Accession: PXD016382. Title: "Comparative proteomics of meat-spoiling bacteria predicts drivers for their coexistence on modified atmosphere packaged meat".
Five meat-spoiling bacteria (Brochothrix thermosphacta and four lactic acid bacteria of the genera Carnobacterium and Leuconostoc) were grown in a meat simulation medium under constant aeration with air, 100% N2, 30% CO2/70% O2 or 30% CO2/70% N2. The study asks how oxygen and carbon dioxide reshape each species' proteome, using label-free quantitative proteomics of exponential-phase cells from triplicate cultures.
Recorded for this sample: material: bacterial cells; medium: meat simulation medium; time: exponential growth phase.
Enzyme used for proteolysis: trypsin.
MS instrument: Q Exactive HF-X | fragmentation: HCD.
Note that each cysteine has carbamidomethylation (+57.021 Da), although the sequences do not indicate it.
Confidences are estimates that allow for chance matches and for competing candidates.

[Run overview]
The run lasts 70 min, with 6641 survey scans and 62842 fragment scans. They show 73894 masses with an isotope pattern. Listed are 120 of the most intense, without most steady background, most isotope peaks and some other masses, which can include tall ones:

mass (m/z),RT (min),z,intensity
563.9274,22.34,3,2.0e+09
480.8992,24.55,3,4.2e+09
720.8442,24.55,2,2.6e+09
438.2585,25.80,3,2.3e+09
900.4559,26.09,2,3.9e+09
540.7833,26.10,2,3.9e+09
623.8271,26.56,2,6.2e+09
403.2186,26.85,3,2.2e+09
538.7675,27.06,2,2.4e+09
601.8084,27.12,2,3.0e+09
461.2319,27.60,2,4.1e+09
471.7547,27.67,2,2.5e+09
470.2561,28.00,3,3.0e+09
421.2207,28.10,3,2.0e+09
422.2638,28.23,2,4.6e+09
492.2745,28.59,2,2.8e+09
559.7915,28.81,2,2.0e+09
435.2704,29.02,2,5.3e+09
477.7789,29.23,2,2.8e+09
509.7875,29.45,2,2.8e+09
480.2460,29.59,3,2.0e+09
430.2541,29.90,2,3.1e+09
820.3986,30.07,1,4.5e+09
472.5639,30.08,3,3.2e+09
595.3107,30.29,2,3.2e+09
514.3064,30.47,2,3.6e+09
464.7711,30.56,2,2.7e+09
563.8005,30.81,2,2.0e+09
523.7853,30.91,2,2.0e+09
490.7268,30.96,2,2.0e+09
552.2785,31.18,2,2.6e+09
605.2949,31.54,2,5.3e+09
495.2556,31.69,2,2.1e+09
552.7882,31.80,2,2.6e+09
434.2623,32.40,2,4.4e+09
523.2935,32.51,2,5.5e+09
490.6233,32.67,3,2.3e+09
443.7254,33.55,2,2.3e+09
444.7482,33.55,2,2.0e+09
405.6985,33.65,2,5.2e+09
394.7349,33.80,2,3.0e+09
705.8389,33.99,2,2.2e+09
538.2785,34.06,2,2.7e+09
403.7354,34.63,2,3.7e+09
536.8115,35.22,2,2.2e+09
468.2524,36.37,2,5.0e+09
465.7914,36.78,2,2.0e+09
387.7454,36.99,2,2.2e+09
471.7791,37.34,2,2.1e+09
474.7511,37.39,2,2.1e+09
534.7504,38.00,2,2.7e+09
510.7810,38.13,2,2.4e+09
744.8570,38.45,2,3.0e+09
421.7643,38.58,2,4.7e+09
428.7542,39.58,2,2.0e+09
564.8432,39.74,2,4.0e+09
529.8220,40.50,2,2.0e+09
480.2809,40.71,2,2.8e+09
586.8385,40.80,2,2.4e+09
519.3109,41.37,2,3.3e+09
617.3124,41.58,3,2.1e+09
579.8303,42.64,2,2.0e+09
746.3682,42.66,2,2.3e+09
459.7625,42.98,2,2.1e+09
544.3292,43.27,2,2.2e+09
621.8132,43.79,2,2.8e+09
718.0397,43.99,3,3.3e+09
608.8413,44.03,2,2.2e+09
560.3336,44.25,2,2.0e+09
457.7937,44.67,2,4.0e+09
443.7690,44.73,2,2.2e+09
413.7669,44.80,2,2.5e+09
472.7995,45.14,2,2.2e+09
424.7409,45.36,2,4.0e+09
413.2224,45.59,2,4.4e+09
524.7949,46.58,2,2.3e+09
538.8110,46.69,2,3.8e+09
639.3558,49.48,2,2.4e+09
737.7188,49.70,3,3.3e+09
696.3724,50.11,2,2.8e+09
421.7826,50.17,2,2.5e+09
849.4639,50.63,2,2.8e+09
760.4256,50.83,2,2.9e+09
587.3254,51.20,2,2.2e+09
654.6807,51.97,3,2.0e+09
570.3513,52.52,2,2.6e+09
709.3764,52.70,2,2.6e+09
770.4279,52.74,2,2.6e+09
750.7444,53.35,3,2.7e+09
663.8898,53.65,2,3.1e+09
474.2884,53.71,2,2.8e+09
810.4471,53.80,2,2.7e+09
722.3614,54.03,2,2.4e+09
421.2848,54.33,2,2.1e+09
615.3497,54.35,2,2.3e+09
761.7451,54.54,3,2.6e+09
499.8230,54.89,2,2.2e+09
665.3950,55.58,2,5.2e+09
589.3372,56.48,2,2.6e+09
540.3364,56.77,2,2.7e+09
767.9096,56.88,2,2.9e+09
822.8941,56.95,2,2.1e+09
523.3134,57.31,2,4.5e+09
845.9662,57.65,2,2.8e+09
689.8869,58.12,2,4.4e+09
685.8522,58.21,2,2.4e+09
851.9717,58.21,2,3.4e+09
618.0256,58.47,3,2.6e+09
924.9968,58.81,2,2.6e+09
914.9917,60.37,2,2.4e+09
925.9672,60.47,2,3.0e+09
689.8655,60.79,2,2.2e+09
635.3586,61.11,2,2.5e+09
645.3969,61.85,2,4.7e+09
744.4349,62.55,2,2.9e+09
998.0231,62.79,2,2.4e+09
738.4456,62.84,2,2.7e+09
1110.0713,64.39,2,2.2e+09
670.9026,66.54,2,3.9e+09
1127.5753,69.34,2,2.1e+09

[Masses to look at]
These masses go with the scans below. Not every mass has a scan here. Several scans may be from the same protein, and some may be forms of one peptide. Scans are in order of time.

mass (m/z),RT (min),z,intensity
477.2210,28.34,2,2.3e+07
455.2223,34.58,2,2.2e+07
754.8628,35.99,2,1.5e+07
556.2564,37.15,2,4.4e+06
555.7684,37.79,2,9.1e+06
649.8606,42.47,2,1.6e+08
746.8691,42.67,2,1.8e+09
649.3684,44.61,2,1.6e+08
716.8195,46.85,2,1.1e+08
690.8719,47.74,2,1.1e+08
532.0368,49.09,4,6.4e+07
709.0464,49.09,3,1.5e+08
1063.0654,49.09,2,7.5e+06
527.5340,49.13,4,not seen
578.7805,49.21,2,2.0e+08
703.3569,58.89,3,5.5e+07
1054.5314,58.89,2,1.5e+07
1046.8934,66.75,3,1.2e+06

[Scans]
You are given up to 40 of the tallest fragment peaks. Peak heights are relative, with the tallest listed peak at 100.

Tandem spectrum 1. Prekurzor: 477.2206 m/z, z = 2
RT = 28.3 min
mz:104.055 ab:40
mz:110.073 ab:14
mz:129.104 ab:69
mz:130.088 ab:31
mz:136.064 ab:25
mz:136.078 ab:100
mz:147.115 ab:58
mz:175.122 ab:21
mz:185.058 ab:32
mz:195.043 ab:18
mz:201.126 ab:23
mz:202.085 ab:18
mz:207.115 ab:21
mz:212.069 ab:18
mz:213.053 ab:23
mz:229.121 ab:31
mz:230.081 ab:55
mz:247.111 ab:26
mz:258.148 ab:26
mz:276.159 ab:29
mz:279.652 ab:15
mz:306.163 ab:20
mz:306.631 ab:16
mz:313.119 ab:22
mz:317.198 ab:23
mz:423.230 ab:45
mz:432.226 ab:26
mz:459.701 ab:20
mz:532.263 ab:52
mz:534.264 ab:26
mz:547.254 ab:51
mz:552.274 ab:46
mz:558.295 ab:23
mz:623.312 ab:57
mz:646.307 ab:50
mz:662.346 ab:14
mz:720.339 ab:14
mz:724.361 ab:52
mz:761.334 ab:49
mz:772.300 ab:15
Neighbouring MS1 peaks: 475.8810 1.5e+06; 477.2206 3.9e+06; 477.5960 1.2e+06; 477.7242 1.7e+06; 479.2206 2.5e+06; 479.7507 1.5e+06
Fragment ions: y1 at 147.115 | y2 at 276.159 | y3 at 423.230 | y4 at 552.274 | y5 at 623.312 | y6 at 724.361 | b2 at 230.081 | y1-H2O at 129.104 | y1-NH3 at 130.088 | y2-H2O at 258.148 | y4-H2O at 534.264 | b2-H2O at 212.069 | b2-NH3 at 213.053 | b3-H2O at 313.119 | a2 at 202.085
Peptide call: DNTAEFEK (0.99)
Protein: ATP-binding cassette domain-containing protein (RAK27_02555, A0AAW9JV58)

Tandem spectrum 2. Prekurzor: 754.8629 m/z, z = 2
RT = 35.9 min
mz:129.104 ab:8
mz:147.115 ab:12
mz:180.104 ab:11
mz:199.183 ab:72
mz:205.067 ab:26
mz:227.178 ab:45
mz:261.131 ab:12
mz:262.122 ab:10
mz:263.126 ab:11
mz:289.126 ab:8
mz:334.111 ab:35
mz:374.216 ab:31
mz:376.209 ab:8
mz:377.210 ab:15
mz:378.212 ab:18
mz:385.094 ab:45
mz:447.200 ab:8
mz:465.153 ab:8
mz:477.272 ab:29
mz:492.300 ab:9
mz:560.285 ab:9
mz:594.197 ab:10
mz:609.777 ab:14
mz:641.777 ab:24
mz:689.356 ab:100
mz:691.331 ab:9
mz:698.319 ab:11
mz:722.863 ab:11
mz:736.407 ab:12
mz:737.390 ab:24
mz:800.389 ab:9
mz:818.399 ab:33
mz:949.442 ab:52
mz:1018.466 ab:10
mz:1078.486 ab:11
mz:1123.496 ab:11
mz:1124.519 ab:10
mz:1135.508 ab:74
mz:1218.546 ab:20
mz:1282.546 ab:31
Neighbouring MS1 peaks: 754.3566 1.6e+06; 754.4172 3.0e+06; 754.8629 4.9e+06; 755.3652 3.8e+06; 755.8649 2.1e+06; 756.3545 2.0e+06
Fragment ions: y1 at 147.115 | y5 at 477.272 | y7 at 689.356 | y8 at 818.399 | y9 at 949.442 | y10 at 1078.486 | y11 at 1135.508 | y12 at 1282.546 | y12^2 at 641.777 | y13^2 at 698.319 | b2 at 227.178 | b3 at 374.216 | b5 at 560.285 | b6 at 691.331 | y1-H2O at 129.104 | y8-H2O at 800.389 | y12-CH4SO at 1218.546 | y12-CH4SO^2 at 609.777 | a2 at 199.183 | parent-CH4SO^2 at 722.863 | int(M(ox)G) at 205.067 | int(IM(ox)) at 261.131 | int(M(ox)GE) at 334.111 | int(IM(ox)GE) at 447.200 | int(M(ox)GEM) at 465.153
Peptide call: IIM(ox)GEMEPDSGSVK (0.99)
Protein: ATP-binding cassette domain-containing protein (RAK27_02555, A0AAW9JV58)

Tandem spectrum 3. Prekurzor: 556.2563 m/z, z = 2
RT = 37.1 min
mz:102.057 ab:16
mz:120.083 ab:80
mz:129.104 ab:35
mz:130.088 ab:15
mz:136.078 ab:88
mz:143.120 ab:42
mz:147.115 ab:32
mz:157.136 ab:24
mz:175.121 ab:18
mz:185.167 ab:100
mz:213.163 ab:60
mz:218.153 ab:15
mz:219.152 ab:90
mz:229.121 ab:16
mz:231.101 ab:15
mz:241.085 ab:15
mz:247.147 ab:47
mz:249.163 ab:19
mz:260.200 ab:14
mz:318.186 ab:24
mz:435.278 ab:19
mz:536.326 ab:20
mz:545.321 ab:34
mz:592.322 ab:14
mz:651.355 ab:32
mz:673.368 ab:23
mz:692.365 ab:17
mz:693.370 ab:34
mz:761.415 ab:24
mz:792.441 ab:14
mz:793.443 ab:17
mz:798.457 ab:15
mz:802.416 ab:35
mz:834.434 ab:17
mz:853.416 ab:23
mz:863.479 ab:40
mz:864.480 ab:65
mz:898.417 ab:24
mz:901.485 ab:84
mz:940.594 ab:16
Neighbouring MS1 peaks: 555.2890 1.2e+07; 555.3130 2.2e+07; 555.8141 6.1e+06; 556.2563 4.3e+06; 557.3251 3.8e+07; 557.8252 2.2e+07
Fragment ions: y1 at 175.121 | y3 at 435.278 | y4 at 536.326 | y5 at 651.355 | y7 at 853.416 | b2-H2O at 241.085 | a1 at 102.057 | a2 at 231.101 | imm F at 120.083
Peptide call: EESDN(deam)TFLR (0.90)
Protein: ATP-binding cassette domain-containing protein (RAK27_02555, A0AAW9JV58)

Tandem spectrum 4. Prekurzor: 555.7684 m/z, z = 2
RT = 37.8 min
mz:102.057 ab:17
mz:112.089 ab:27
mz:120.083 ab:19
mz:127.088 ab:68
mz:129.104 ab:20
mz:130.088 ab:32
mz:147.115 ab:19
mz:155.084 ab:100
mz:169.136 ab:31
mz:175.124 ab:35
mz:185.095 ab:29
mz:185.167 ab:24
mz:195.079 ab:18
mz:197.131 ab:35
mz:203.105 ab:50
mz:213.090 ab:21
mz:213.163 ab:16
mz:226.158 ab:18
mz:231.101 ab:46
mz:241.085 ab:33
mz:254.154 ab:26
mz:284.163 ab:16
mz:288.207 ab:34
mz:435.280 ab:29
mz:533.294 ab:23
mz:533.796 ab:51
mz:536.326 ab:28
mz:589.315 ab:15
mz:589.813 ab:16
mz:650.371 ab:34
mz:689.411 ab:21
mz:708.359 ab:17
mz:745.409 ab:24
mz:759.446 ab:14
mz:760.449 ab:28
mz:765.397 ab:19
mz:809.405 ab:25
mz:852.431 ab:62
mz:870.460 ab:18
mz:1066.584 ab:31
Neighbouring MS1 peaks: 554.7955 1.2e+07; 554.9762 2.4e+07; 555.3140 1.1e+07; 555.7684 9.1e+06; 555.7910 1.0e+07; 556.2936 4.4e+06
Relative to scan 3, this peptide measures about 0.98 Da lighter. Recurring here: scan 3's y1, y3 and y4. Moved by the same mass: that scan's y5 to 650.371, y7 to 852.431.
Fragment ions: y1 at 175.124 | y2 at 288.207 | y3 at 435.280 | y4 at 536.326 | y5 at 650.371 | y6 at 765.397 | y7 at 852.431 | b2-H2O at 241.085 | a1 at 102.057 | a2 at 231.101 | imm R-NH3 at 112.089 | imm F at 120.083
Peptide call: EESDNTFLR (0.90)
Protein: ATP-binding cassette domain-containing protein (RAK27_02555, A0AAW9JV58)

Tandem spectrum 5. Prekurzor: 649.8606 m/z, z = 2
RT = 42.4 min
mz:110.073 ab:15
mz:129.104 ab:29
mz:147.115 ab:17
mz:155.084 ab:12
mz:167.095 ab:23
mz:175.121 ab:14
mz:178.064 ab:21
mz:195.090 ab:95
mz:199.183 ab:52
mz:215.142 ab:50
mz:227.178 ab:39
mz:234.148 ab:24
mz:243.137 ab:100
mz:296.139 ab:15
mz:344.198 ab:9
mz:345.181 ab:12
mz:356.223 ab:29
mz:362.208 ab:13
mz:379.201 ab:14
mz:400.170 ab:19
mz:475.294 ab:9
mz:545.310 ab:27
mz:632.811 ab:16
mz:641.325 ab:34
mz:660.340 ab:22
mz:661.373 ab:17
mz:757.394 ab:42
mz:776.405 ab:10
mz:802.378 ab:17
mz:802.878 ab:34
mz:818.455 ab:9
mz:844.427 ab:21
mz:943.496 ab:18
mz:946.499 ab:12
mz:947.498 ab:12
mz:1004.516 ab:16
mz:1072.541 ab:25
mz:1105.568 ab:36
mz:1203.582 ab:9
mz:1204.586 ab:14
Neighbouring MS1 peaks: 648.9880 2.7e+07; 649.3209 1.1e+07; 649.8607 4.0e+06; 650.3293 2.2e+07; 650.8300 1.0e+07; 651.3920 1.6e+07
Fragment ions: y1 at 175.121 | y5 at 545.310 | y6 at 660.340 | y7 at 757.394 | y7^2 at 379.201 | y8 at 844.427 | y9 at 943.496 | y10 at 1072.541 | b2 at 227.178 | b3 at 356.223 | a2 at 199.183
Peptide call: IIEVSPN(deam)GVVDR (0.99)
Protein: ATP-binding cassette domain-containing protein (RAK27_02555, A0AAW9JV58)

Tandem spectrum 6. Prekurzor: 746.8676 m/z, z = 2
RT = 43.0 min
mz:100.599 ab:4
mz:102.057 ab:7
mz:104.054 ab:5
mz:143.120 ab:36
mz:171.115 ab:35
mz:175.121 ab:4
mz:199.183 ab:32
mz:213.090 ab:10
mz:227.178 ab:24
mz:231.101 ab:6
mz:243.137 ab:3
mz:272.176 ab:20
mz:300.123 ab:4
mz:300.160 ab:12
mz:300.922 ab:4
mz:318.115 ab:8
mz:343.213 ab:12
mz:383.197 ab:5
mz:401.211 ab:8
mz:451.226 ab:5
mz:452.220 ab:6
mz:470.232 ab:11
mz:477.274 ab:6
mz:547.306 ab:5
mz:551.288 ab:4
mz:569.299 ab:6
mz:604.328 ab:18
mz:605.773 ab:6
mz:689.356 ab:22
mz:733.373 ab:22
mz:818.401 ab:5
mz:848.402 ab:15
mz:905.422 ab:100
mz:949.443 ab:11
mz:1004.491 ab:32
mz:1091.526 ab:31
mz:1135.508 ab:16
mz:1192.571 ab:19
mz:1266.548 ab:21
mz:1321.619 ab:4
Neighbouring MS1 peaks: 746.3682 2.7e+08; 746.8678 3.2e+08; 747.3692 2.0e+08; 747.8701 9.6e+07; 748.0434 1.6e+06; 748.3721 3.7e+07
Against scan 2, the neutral mass is about 15.99 Da lighter. Recurring here: that scan's b2, y5, y7, y8, y9 and y11. Moved by the same mass: that scan's y12 to 1266.548.
Fragment ions: y5 at 477.274 | y7 at 689.356 | y8 at 818.401 | y9 at 949.443 | y11 at 1135.508 | y12 at 1266.548 | b2 at 227.178 | a2 at 199.183 | int(PDS) at 300.123 | int(MGE) at 318.115 | imm E at 102.057 | imm M at 104.054
Peptide call: IIMGEMEPDSGSVK (0.90)
Protein: ATP-binding cassette domain-containing protein (RAK27_02555, A0AAW9JV58)
Likely also present: GLETSVGDEGGFAPR, 2+, precursor 746.37. Ions: b2 at 171.115 | y1 at 175.121 | y2 at 272.176 | b3 at 300.160 | y3 at 343.213 | b4 at 401.211 | y5 at 547.306 | y6 at 604.328 | y7 at 733.373 | y8 at 848.402 | y9 at 905.422 | y10 at 1004.491 | y11 at 1091.526 | y12 at 1192.571 | y13 at 1321.619

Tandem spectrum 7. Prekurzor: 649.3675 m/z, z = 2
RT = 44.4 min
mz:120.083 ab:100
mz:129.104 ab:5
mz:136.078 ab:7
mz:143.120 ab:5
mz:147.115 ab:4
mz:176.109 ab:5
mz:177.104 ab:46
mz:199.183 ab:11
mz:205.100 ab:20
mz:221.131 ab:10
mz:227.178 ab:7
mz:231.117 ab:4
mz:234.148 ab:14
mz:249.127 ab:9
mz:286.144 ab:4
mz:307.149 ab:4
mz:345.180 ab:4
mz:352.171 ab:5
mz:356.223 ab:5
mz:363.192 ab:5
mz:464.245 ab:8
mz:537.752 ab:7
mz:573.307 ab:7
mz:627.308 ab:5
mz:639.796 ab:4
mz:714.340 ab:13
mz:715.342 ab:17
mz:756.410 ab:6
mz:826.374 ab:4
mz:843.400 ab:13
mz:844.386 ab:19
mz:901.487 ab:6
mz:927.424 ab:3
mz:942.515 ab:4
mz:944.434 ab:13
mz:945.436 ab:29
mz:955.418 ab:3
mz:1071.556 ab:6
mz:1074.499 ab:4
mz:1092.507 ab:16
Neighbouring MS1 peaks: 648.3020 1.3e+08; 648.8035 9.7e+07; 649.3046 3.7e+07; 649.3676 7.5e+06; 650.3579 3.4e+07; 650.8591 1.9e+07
Compared with scan 5, this peptide measures about 0.99 Da lighter. Recurring here: scan 5's b2 and b3. Shifted by that mass: that scan's y7 to 756.410, y9 to 942.515, y10 to 1071.556.
Fragment ions: y7 at 756.410 | y9 at 942.515 | y10 at 1071.556 | b2 at 227.178 | b3 at 356.223 | a2 at 199.183
Peptide call: IIEVSPNGVVDR (0.90)
Protein: ATP-binding cassette domain-containing protein (RAK27_02555, A0AAW9JV58)
Likely also present: GFFTESYTESK, 2+, precursor 648.30. Ions: y1 at 147.115 | b2 at 205.100 | y2 at 234.148 | b3 at 352.171 | y3 at 363.192 | y5 at 627.308 | y6 at 714.340 | y8 at 944.434

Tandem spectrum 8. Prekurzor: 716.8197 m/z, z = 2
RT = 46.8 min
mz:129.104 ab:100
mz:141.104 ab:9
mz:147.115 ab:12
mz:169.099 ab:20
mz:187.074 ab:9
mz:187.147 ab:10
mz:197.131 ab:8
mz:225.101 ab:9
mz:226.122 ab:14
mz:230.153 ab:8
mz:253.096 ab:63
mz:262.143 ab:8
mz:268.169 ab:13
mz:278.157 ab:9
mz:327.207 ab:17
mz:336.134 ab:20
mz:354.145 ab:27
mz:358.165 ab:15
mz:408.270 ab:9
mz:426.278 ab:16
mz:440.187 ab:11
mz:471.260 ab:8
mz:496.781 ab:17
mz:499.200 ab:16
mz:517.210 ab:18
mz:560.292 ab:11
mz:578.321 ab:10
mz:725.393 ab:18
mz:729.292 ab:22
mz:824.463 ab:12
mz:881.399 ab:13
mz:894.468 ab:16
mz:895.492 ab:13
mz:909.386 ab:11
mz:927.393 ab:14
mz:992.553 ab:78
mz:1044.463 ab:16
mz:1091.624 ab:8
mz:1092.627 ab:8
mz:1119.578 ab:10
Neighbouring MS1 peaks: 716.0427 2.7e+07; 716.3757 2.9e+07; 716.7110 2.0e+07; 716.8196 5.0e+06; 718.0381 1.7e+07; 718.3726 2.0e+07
Fragment ions: y1 at 147.115 | y2 at 262.143 | y7 at 881.399 | y8 at 1044.463 | b2 at 187.074 | y1-H2O at 129.104
Peptide call: ADTTYDDFLEDK (0.90)
Protein: ATP-binding cassette domain-containing protein (RAK27_02555, A0AAW9JV58)
Likely also present: DHTYPDPTKVPAVFTASATK, 3+, precursor 716.04. Ions: b2 at 253.096 | b3 at 354.145 | b4 at 517.210 | y6 at 578.321 | y7 at 725.393 | b6 at 729.292 | y8 at 824.463 | b8 at 927.393 | y10 at 992.553 | y11 at 1091.624

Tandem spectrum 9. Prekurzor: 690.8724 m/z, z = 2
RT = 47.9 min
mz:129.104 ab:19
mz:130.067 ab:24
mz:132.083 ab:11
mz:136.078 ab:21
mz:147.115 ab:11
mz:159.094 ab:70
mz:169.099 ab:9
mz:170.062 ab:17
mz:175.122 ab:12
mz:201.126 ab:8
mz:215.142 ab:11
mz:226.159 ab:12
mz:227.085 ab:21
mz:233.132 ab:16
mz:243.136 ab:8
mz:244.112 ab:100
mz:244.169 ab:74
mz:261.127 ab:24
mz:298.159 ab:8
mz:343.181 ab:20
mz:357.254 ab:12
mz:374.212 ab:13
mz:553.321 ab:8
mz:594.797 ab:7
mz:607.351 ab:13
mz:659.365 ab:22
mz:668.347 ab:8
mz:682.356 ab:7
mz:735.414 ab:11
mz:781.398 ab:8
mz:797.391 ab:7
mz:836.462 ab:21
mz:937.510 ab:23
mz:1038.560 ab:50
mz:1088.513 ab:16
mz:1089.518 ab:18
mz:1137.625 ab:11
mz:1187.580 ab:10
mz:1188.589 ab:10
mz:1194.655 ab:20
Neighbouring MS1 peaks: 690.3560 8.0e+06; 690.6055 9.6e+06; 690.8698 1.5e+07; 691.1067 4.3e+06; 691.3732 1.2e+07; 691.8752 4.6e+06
Fragment ions: y1 at 147.115 | y2 at 244.169 | y3 at 357.254 | y5 at 607.351 | y6 at 735.414 | y7 at 836.462 | y8 at 937.510 | y9 at 1038.560 | y10 at 1137.625 | y11 at 1194.655 | b2 at 244.112 | b3 at 343.181 | y1-H2O at 129.104 | y2-H2O at 226.159 | parent-NH3^2 at 682.356 | int(VT) at 201.126 | int(YLP) at 374.212 | imm Y at 136.078 | imm W at 159.094
Peptide call: WGVTTTQSYLPK (0.99)
Protein: ATP-binding cassette domain-containing protein (RAK27_02555, A0AAW9JV58)

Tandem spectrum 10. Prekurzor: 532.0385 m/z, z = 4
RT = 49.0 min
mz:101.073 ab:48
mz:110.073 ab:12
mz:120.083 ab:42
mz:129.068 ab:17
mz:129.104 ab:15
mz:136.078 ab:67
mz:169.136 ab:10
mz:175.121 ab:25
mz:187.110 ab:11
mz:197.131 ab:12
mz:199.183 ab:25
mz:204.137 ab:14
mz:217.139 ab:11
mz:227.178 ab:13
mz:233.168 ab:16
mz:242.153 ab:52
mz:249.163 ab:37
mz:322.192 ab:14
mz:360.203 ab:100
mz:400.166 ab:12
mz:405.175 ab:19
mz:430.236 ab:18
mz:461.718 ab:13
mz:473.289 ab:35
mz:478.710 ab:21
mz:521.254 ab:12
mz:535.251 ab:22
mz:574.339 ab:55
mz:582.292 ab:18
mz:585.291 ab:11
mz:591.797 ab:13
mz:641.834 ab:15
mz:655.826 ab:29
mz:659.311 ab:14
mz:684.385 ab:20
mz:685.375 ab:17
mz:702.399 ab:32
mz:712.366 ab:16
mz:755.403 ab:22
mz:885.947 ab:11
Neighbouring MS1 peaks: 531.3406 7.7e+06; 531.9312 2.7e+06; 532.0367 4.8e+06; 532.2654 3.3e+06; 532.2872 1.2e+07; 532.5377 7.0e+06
Fragment ions: y1 at 175.121 | y3 at 360.203 | y4 at 473.289 | y5 at 574.339 | y6 at 702.399 | y15^2 at 885.947 | b2 at 129.068 | b3 at 242.153 | b11^2 at 582.292 | b12^2 at 655.826 | b13^2 at 712.366 | y6-H2O at 684.385 | y6-NH3 at 685.375 | a2 at 101.073 | int(LL-CO) at 199.183 | int(LL) at 227.178 | imm H at 110.073 | imm F at 120.083
Peptide call: GALLFGSHDHQFIQTIANR (0.99)
Protein: ATP-binding cassette domain-containing protein (RAK27_02555, A0AAW9JV58)

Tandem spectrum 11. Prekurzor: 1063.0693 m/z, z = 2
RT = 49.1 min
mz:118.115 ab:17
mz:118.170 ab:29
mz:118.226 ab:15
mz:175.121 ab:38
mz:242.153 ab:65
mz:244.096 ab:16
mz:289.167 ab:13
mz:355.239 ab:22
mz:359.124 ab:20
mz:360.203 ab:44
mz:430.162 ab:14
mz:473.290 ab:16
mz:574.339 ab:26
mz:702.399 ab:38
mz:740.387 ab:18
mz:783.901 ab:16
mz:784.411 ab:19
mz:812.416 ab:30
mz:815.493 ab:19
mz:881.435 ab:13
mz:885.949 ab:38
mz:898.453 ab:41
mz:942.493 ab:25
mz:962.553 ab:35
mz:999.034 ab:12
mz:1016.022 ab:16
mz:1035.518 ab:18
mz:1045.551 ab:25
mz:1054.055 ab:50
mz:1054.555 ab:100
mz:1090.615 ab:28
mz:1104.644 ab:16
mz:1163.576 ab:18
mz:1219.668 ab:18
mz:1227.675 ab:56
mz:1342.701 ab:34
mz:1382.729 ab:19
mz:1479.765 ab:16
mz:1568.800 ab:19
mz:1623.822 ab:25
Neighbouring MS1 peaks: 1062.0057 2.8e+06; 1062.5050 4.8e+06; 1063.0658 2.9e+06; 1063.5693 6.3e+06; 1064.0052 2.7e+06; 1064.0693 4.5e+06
The same neutral mass as scan 10, in a different charge state and at about the same time. Recurring here: that scan's b3, y1, y3, y4, y5, y6 and y15^2.
Fragment ions: y1 at 175.121 | y2 at 289.167 | y3 at 360.203 | y4 at 473.290 | y5 at 574.339 | y6 at 702.399 | y8 at 962.553 | y9 at 1090.615 | y10 at 1227.675 | y11 at 1342.701 | y12 at 1479.765 | y12^2 at 740.387 | y13^2 at 783.901 | y14 at 1623.822 | y14^2 at 812.416 | y15^2 at 885.949 | y16^2 at 942.493 | y17^2 at 999.034 | b3 at 242.153 | b4 at 355.239 | b9 at 898.453 | b10 at 1035.518 | b11 at 1163.576 | parent-H2O^2 at 1054.055 | parent-NH3^2 at 1054.555
Peptide call: GALLFGSHDHQFIQTIANR (0.99)
Protein: ATP-binding cassette domain-containing protein (RAK27_02555, A0AAW9JV58)

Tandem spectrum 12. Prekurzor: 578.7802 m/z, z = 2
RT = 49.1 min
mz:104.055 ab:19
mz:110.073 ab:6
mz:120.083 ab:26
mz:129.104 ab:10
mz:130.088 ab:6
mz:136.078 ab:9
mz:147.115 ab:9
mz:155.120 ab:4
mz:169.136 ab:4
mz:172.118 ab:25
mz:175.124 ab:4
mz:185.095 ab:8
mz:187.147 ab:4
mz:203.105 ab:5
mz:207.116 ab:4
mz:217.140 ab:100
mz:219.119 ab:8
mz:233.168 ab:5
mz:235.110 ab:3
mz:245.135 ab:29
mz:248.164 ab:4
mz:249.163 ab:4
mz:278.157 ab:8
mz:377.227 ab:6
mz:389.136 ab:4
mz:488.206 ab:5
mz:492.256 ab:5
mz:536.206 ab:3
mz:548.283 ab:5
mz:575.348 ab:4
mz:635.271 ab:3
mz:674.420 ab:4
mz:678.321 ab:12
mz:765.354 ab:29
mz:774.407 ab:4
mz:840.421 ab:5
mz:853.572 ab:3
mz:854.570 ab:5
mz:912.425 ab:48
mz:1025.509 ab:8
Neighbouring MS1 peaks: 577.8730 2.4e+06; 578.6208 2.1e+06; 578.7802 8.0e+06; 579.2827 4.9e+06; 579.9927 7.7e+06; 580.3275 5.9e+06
Fragment ions: y1 at 147.115 | y2 at 278.157 | y3 at 377.227 | y4 at 492.256 | y6 at 678.321 | y7 at 765.354 | y8 at 912.425 | y9 at 1025.509 | b2 at 245.135 | y1-H2O at 129.104 | y1-NH3 at 130.088 | a2 at 217.140 | int(FS-CO) at 207.116 | int(FS) at 235.110 | int(SGED) at 389.136 | imm M at 104.055 | imm F at 120.083
Peptide call: MLFSGEDVMK (0.99)
Protein: ATP-binding cassette domain-containing protein (RAK27_02555, A0AAW9JV58)

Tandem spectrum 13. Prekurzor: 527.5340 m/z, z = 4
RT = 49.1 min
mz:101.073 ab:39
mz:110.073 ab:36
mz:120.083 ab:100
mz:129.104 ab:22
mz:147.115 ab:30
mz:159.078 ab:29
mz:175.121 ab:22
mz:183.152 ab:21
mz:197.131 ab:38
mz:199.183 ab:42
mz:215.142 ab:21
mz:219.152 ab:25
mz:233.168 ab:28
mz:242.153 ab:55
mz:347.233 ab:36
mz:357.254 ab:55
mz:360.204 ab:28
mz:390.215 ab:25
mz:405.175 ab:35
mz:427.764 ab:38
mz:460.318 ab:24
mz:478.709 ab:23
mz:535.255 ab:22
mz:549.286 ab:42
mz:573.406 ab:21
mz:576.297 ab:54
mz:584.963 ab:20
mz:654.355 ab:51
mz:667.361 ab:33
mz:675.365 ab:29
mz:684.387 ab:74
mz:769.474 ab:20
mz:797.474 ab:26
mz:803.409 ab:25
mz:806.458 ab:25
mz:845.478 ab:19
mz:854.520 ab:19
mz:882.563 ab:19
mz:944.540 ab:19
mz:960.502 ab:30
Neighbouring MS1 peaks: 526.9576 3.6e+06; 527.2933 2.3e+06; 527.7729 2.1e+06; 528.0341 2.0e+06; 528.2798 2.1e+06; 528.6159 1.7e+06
Fragment ions: y1 at 175.121 | y3 at 360.204 | y6 at 684.387 | y7 at 797.474 | y8 at 944.540 | y14^2 at 803.409 | y15^3 at 584.963 | b3 at 242.153 | y6-NH3 at 667.361 | a2 at 101.073 | imm H at 110.073 | imm F at 120.083
Peptide call: GALLFGSHDHQFIQT(-h2o)IANR (0.40) or something else (0.60)
Protein: ATP-binding cassette domain-containing protein (RAK27_02555, A0AAW9JV58), if the peptide is right

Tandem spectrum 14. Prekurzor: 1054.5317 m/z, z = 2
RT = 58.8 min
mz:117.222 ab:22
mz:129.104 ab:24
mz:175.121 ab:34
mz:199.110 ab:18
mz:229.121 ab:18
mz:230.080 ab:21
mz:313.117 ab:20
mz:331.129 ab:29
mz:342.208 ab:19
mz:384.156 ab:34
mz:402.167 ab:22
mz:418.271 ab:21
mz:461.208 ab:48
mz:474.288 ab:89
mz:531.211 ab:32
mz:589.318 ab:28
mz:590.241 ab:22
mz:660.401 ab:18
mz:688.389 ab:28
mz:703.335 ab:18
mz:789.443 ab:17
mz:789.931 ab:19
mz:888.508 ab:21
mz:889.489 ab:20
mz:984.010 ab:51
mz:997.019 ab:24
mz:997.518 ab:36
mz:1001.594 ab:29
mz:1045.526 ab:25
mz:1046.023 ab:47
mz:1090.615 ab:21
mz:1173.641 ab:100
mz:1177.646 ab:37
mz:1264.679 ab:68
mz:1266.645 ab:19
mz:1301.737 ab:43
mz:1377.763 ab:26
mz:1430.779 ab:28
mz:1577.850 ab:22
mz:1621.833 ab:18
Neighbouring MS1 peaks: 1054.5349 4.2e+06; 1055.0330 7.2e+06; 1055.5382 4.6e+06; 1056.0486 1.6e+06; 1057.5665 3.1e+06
Against scan 1, this peptide measures about 1154.62 Da heavier. The peaks in common include that scan's b2. Shifted by that mass: that scan's y1 to 1301.737 (y11 here), y2 to 1430.779 (y12 here), y3 to 1577.850 (y13 here).
Fragment ions: y1 at 175.121 | y3 at 474.288 | y4 at 589.318 | y5 at 688.389 | y7 at 888.508 | y8 at 1001.594 | y10 at 1173.641 | y11 at 1301.737 | y12 at 1430.779 | y13 at 1577.850 | y17^2 at 997.019 | b2 at 230.080 | b3 at 331.129 | b4 at 402.167 | b5 at 531.211 | b3-H2O at 313.117 | b4-H2O at 384.156 | parent-H2O^2 at 1045.526 | parent-NH3^2 at 1046.023 | int(DL) at 229.121 | y17^2+i at 997.518
Peptide call: DNTAEFEKGDLTVVDWLR (0.99)
Protein: ATP-binding cassette domain-containing protein (RAK27_02555, A0AAW9JV58)
Likely also present: AAPTFDELSSSTEILETGIK, 2+, precursor 1055.04. Ions: y4 at 418.271 | y6 at 660.401 | y10 at 1090.615 | y11 at 1177.646 | y12 at 1264.679 | y13 at 1377.763 | y15 at 1621.833

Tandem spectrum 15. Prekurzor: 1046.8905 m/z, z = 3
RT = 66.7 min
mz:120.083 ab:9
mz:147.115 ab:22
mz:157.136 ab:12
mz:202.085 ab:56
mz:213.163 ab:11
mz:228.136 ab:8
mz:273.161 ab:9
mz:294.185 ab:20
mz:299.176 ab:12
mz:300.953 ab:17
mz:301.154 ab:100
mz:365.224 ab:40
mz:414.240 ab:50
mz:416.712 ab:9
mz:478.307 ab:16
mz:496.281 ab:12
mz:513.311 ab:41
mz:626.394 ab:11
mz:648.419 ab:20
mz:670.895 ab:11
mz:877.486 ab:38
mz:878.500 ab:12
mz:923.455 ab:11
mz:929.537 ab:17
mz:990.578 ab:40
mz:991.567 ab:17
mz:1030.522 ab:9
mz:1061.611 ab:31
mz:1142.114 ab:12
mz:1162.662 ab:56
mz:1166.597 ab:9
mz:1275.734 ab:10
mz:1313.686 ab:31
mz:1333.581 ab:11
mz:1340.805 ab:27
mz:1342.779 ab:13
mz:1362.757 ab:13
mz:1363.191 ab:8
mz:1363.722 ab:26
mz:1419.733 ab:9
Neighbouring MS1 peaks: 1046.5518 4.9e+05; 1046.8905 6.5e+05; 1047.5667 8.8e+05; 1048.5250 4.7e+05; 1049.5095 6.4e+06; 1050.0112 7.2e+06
Fragment ions: y1 at 147.115 | y2 at 294.185 | y3 at 365.224 | y4 at 478.307 | y6 at 648.419 | y8 at 877.486 | y9 at 990.578 | y10 at 1061.611 | y11 at 1162.662 | y12 at 1275.734 | y21^2 at 1142.114 | y24^2 at 1313.686 | b2 at 202.085 | b3 at 301.154 | b4 at 414.240 | b5 at 513.311 | b6 at 626.394 | b13 at 1419.733 | b5-NH3 at 496.281 | b17-H2O^2 at 923.455 | b19-H2O^2 at 1030.522 | a3 at 273.161 | int(VL) at 213.163 | int(LN) at 228.136 | int(ALN) at 299.176 | imm F at 120.083
Peptide call: SNVLVLDDPTN(deam)HLDLESITALNDGLIAFK (0.90)
Protein: ATP-binding cassette domain-containing protein (RAK27_02555, A0AAW9JV58)

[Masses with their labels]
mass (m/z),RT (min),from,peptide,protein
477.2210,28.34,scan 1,DNTAEFEK,ATP-binding cassette domain-containing protein (A0AAW9JV58)
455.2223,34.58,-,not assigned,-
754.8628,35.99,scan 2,IIM(ox)GEMEPDSGSVK,ATP-binding cassette domain-containing protein (A0AAW9JV58)
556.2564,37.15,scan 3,EESDN(deam)TFLR,ATP-binding cassette domain-containing protein (A0AAW9JV58)
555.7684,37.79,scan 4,EESDNTFLR,ATP-binding cassette domain-containing protein (A0AAW9JV58)
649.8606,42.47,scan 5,IIEVSPN(deam)GVVDR,ATP-binding cassette domain-containing protein (A0AAW9JV58)
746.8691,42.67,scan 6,IIMGEMEPDSGSVK,ATP-binding cassette domain-containing protein (A0AAW9JV58)
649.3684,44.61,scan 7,IIEVSPNGVVDR,ATP-binding cassette domain-containing protein (A0AAW9JV58)
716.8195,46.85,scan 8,ADTTYDDFLEDK,ATP-binding cassette domain-containing protein (A0AAW9JV58)
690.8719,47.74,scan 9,WGVTTTQSYLPK,ATP-binding cassette domain-containing protein (A0AAW9JV58)
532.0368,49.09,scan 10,GALLFGSHDHQFIQTIANR,ATP-binding cassette domain-containing protein (A0AAW9JV58)
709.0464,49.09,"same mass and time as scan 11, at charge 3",GALLFGSHDHQFIQTIANR,ATP-binding cassette domain-containing protein (A0AAW9JV58)
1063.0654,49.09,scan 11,GALLFGSHDHQFIQTIANR,ATP-binding cassette domain-containing protein (A0AAW9JV58)
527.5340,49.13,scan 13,GALLFGSHDHQFIQT(-h2o)IANR (only a guess),"ATP-binding cassette domain-containing protein (A0AAW9JV58), if the peptide is right"
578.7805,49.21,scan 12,MLFSGEDVMK,ATP-binding cassette domain-containing protein (A0AAW9JV58)
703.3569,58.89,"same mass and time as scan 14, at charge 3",DNTAEFEKGDLTVVDWLR,ATP-binding cassette domain-containing protein (A0AAW9JV58)
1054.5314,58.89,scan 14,DNTAEFEKGDLTVVDWLR,ATP-binding cassette domain-containing protein (A0AAW9JV58)
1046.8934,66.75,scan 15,SNVLVLDDPTN(deam)HLDLESITALNDGLIAFK,ATP-binding cassette domain-containing protein (A0AAW9JV58)

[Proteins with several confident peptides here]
- Scans 1, 2, 3, 4, 5, 6, 7, 8, 9, 10, 11, 12, 14 and 15: 10 peptides of ATP-binding cassette domain-containing protein (RAK27_02555, A0AAW9JV58). These scans cover residues 364-407, 413-421, 427-436 and 459-530 of its 542 residues. Scan 13 may belong here too.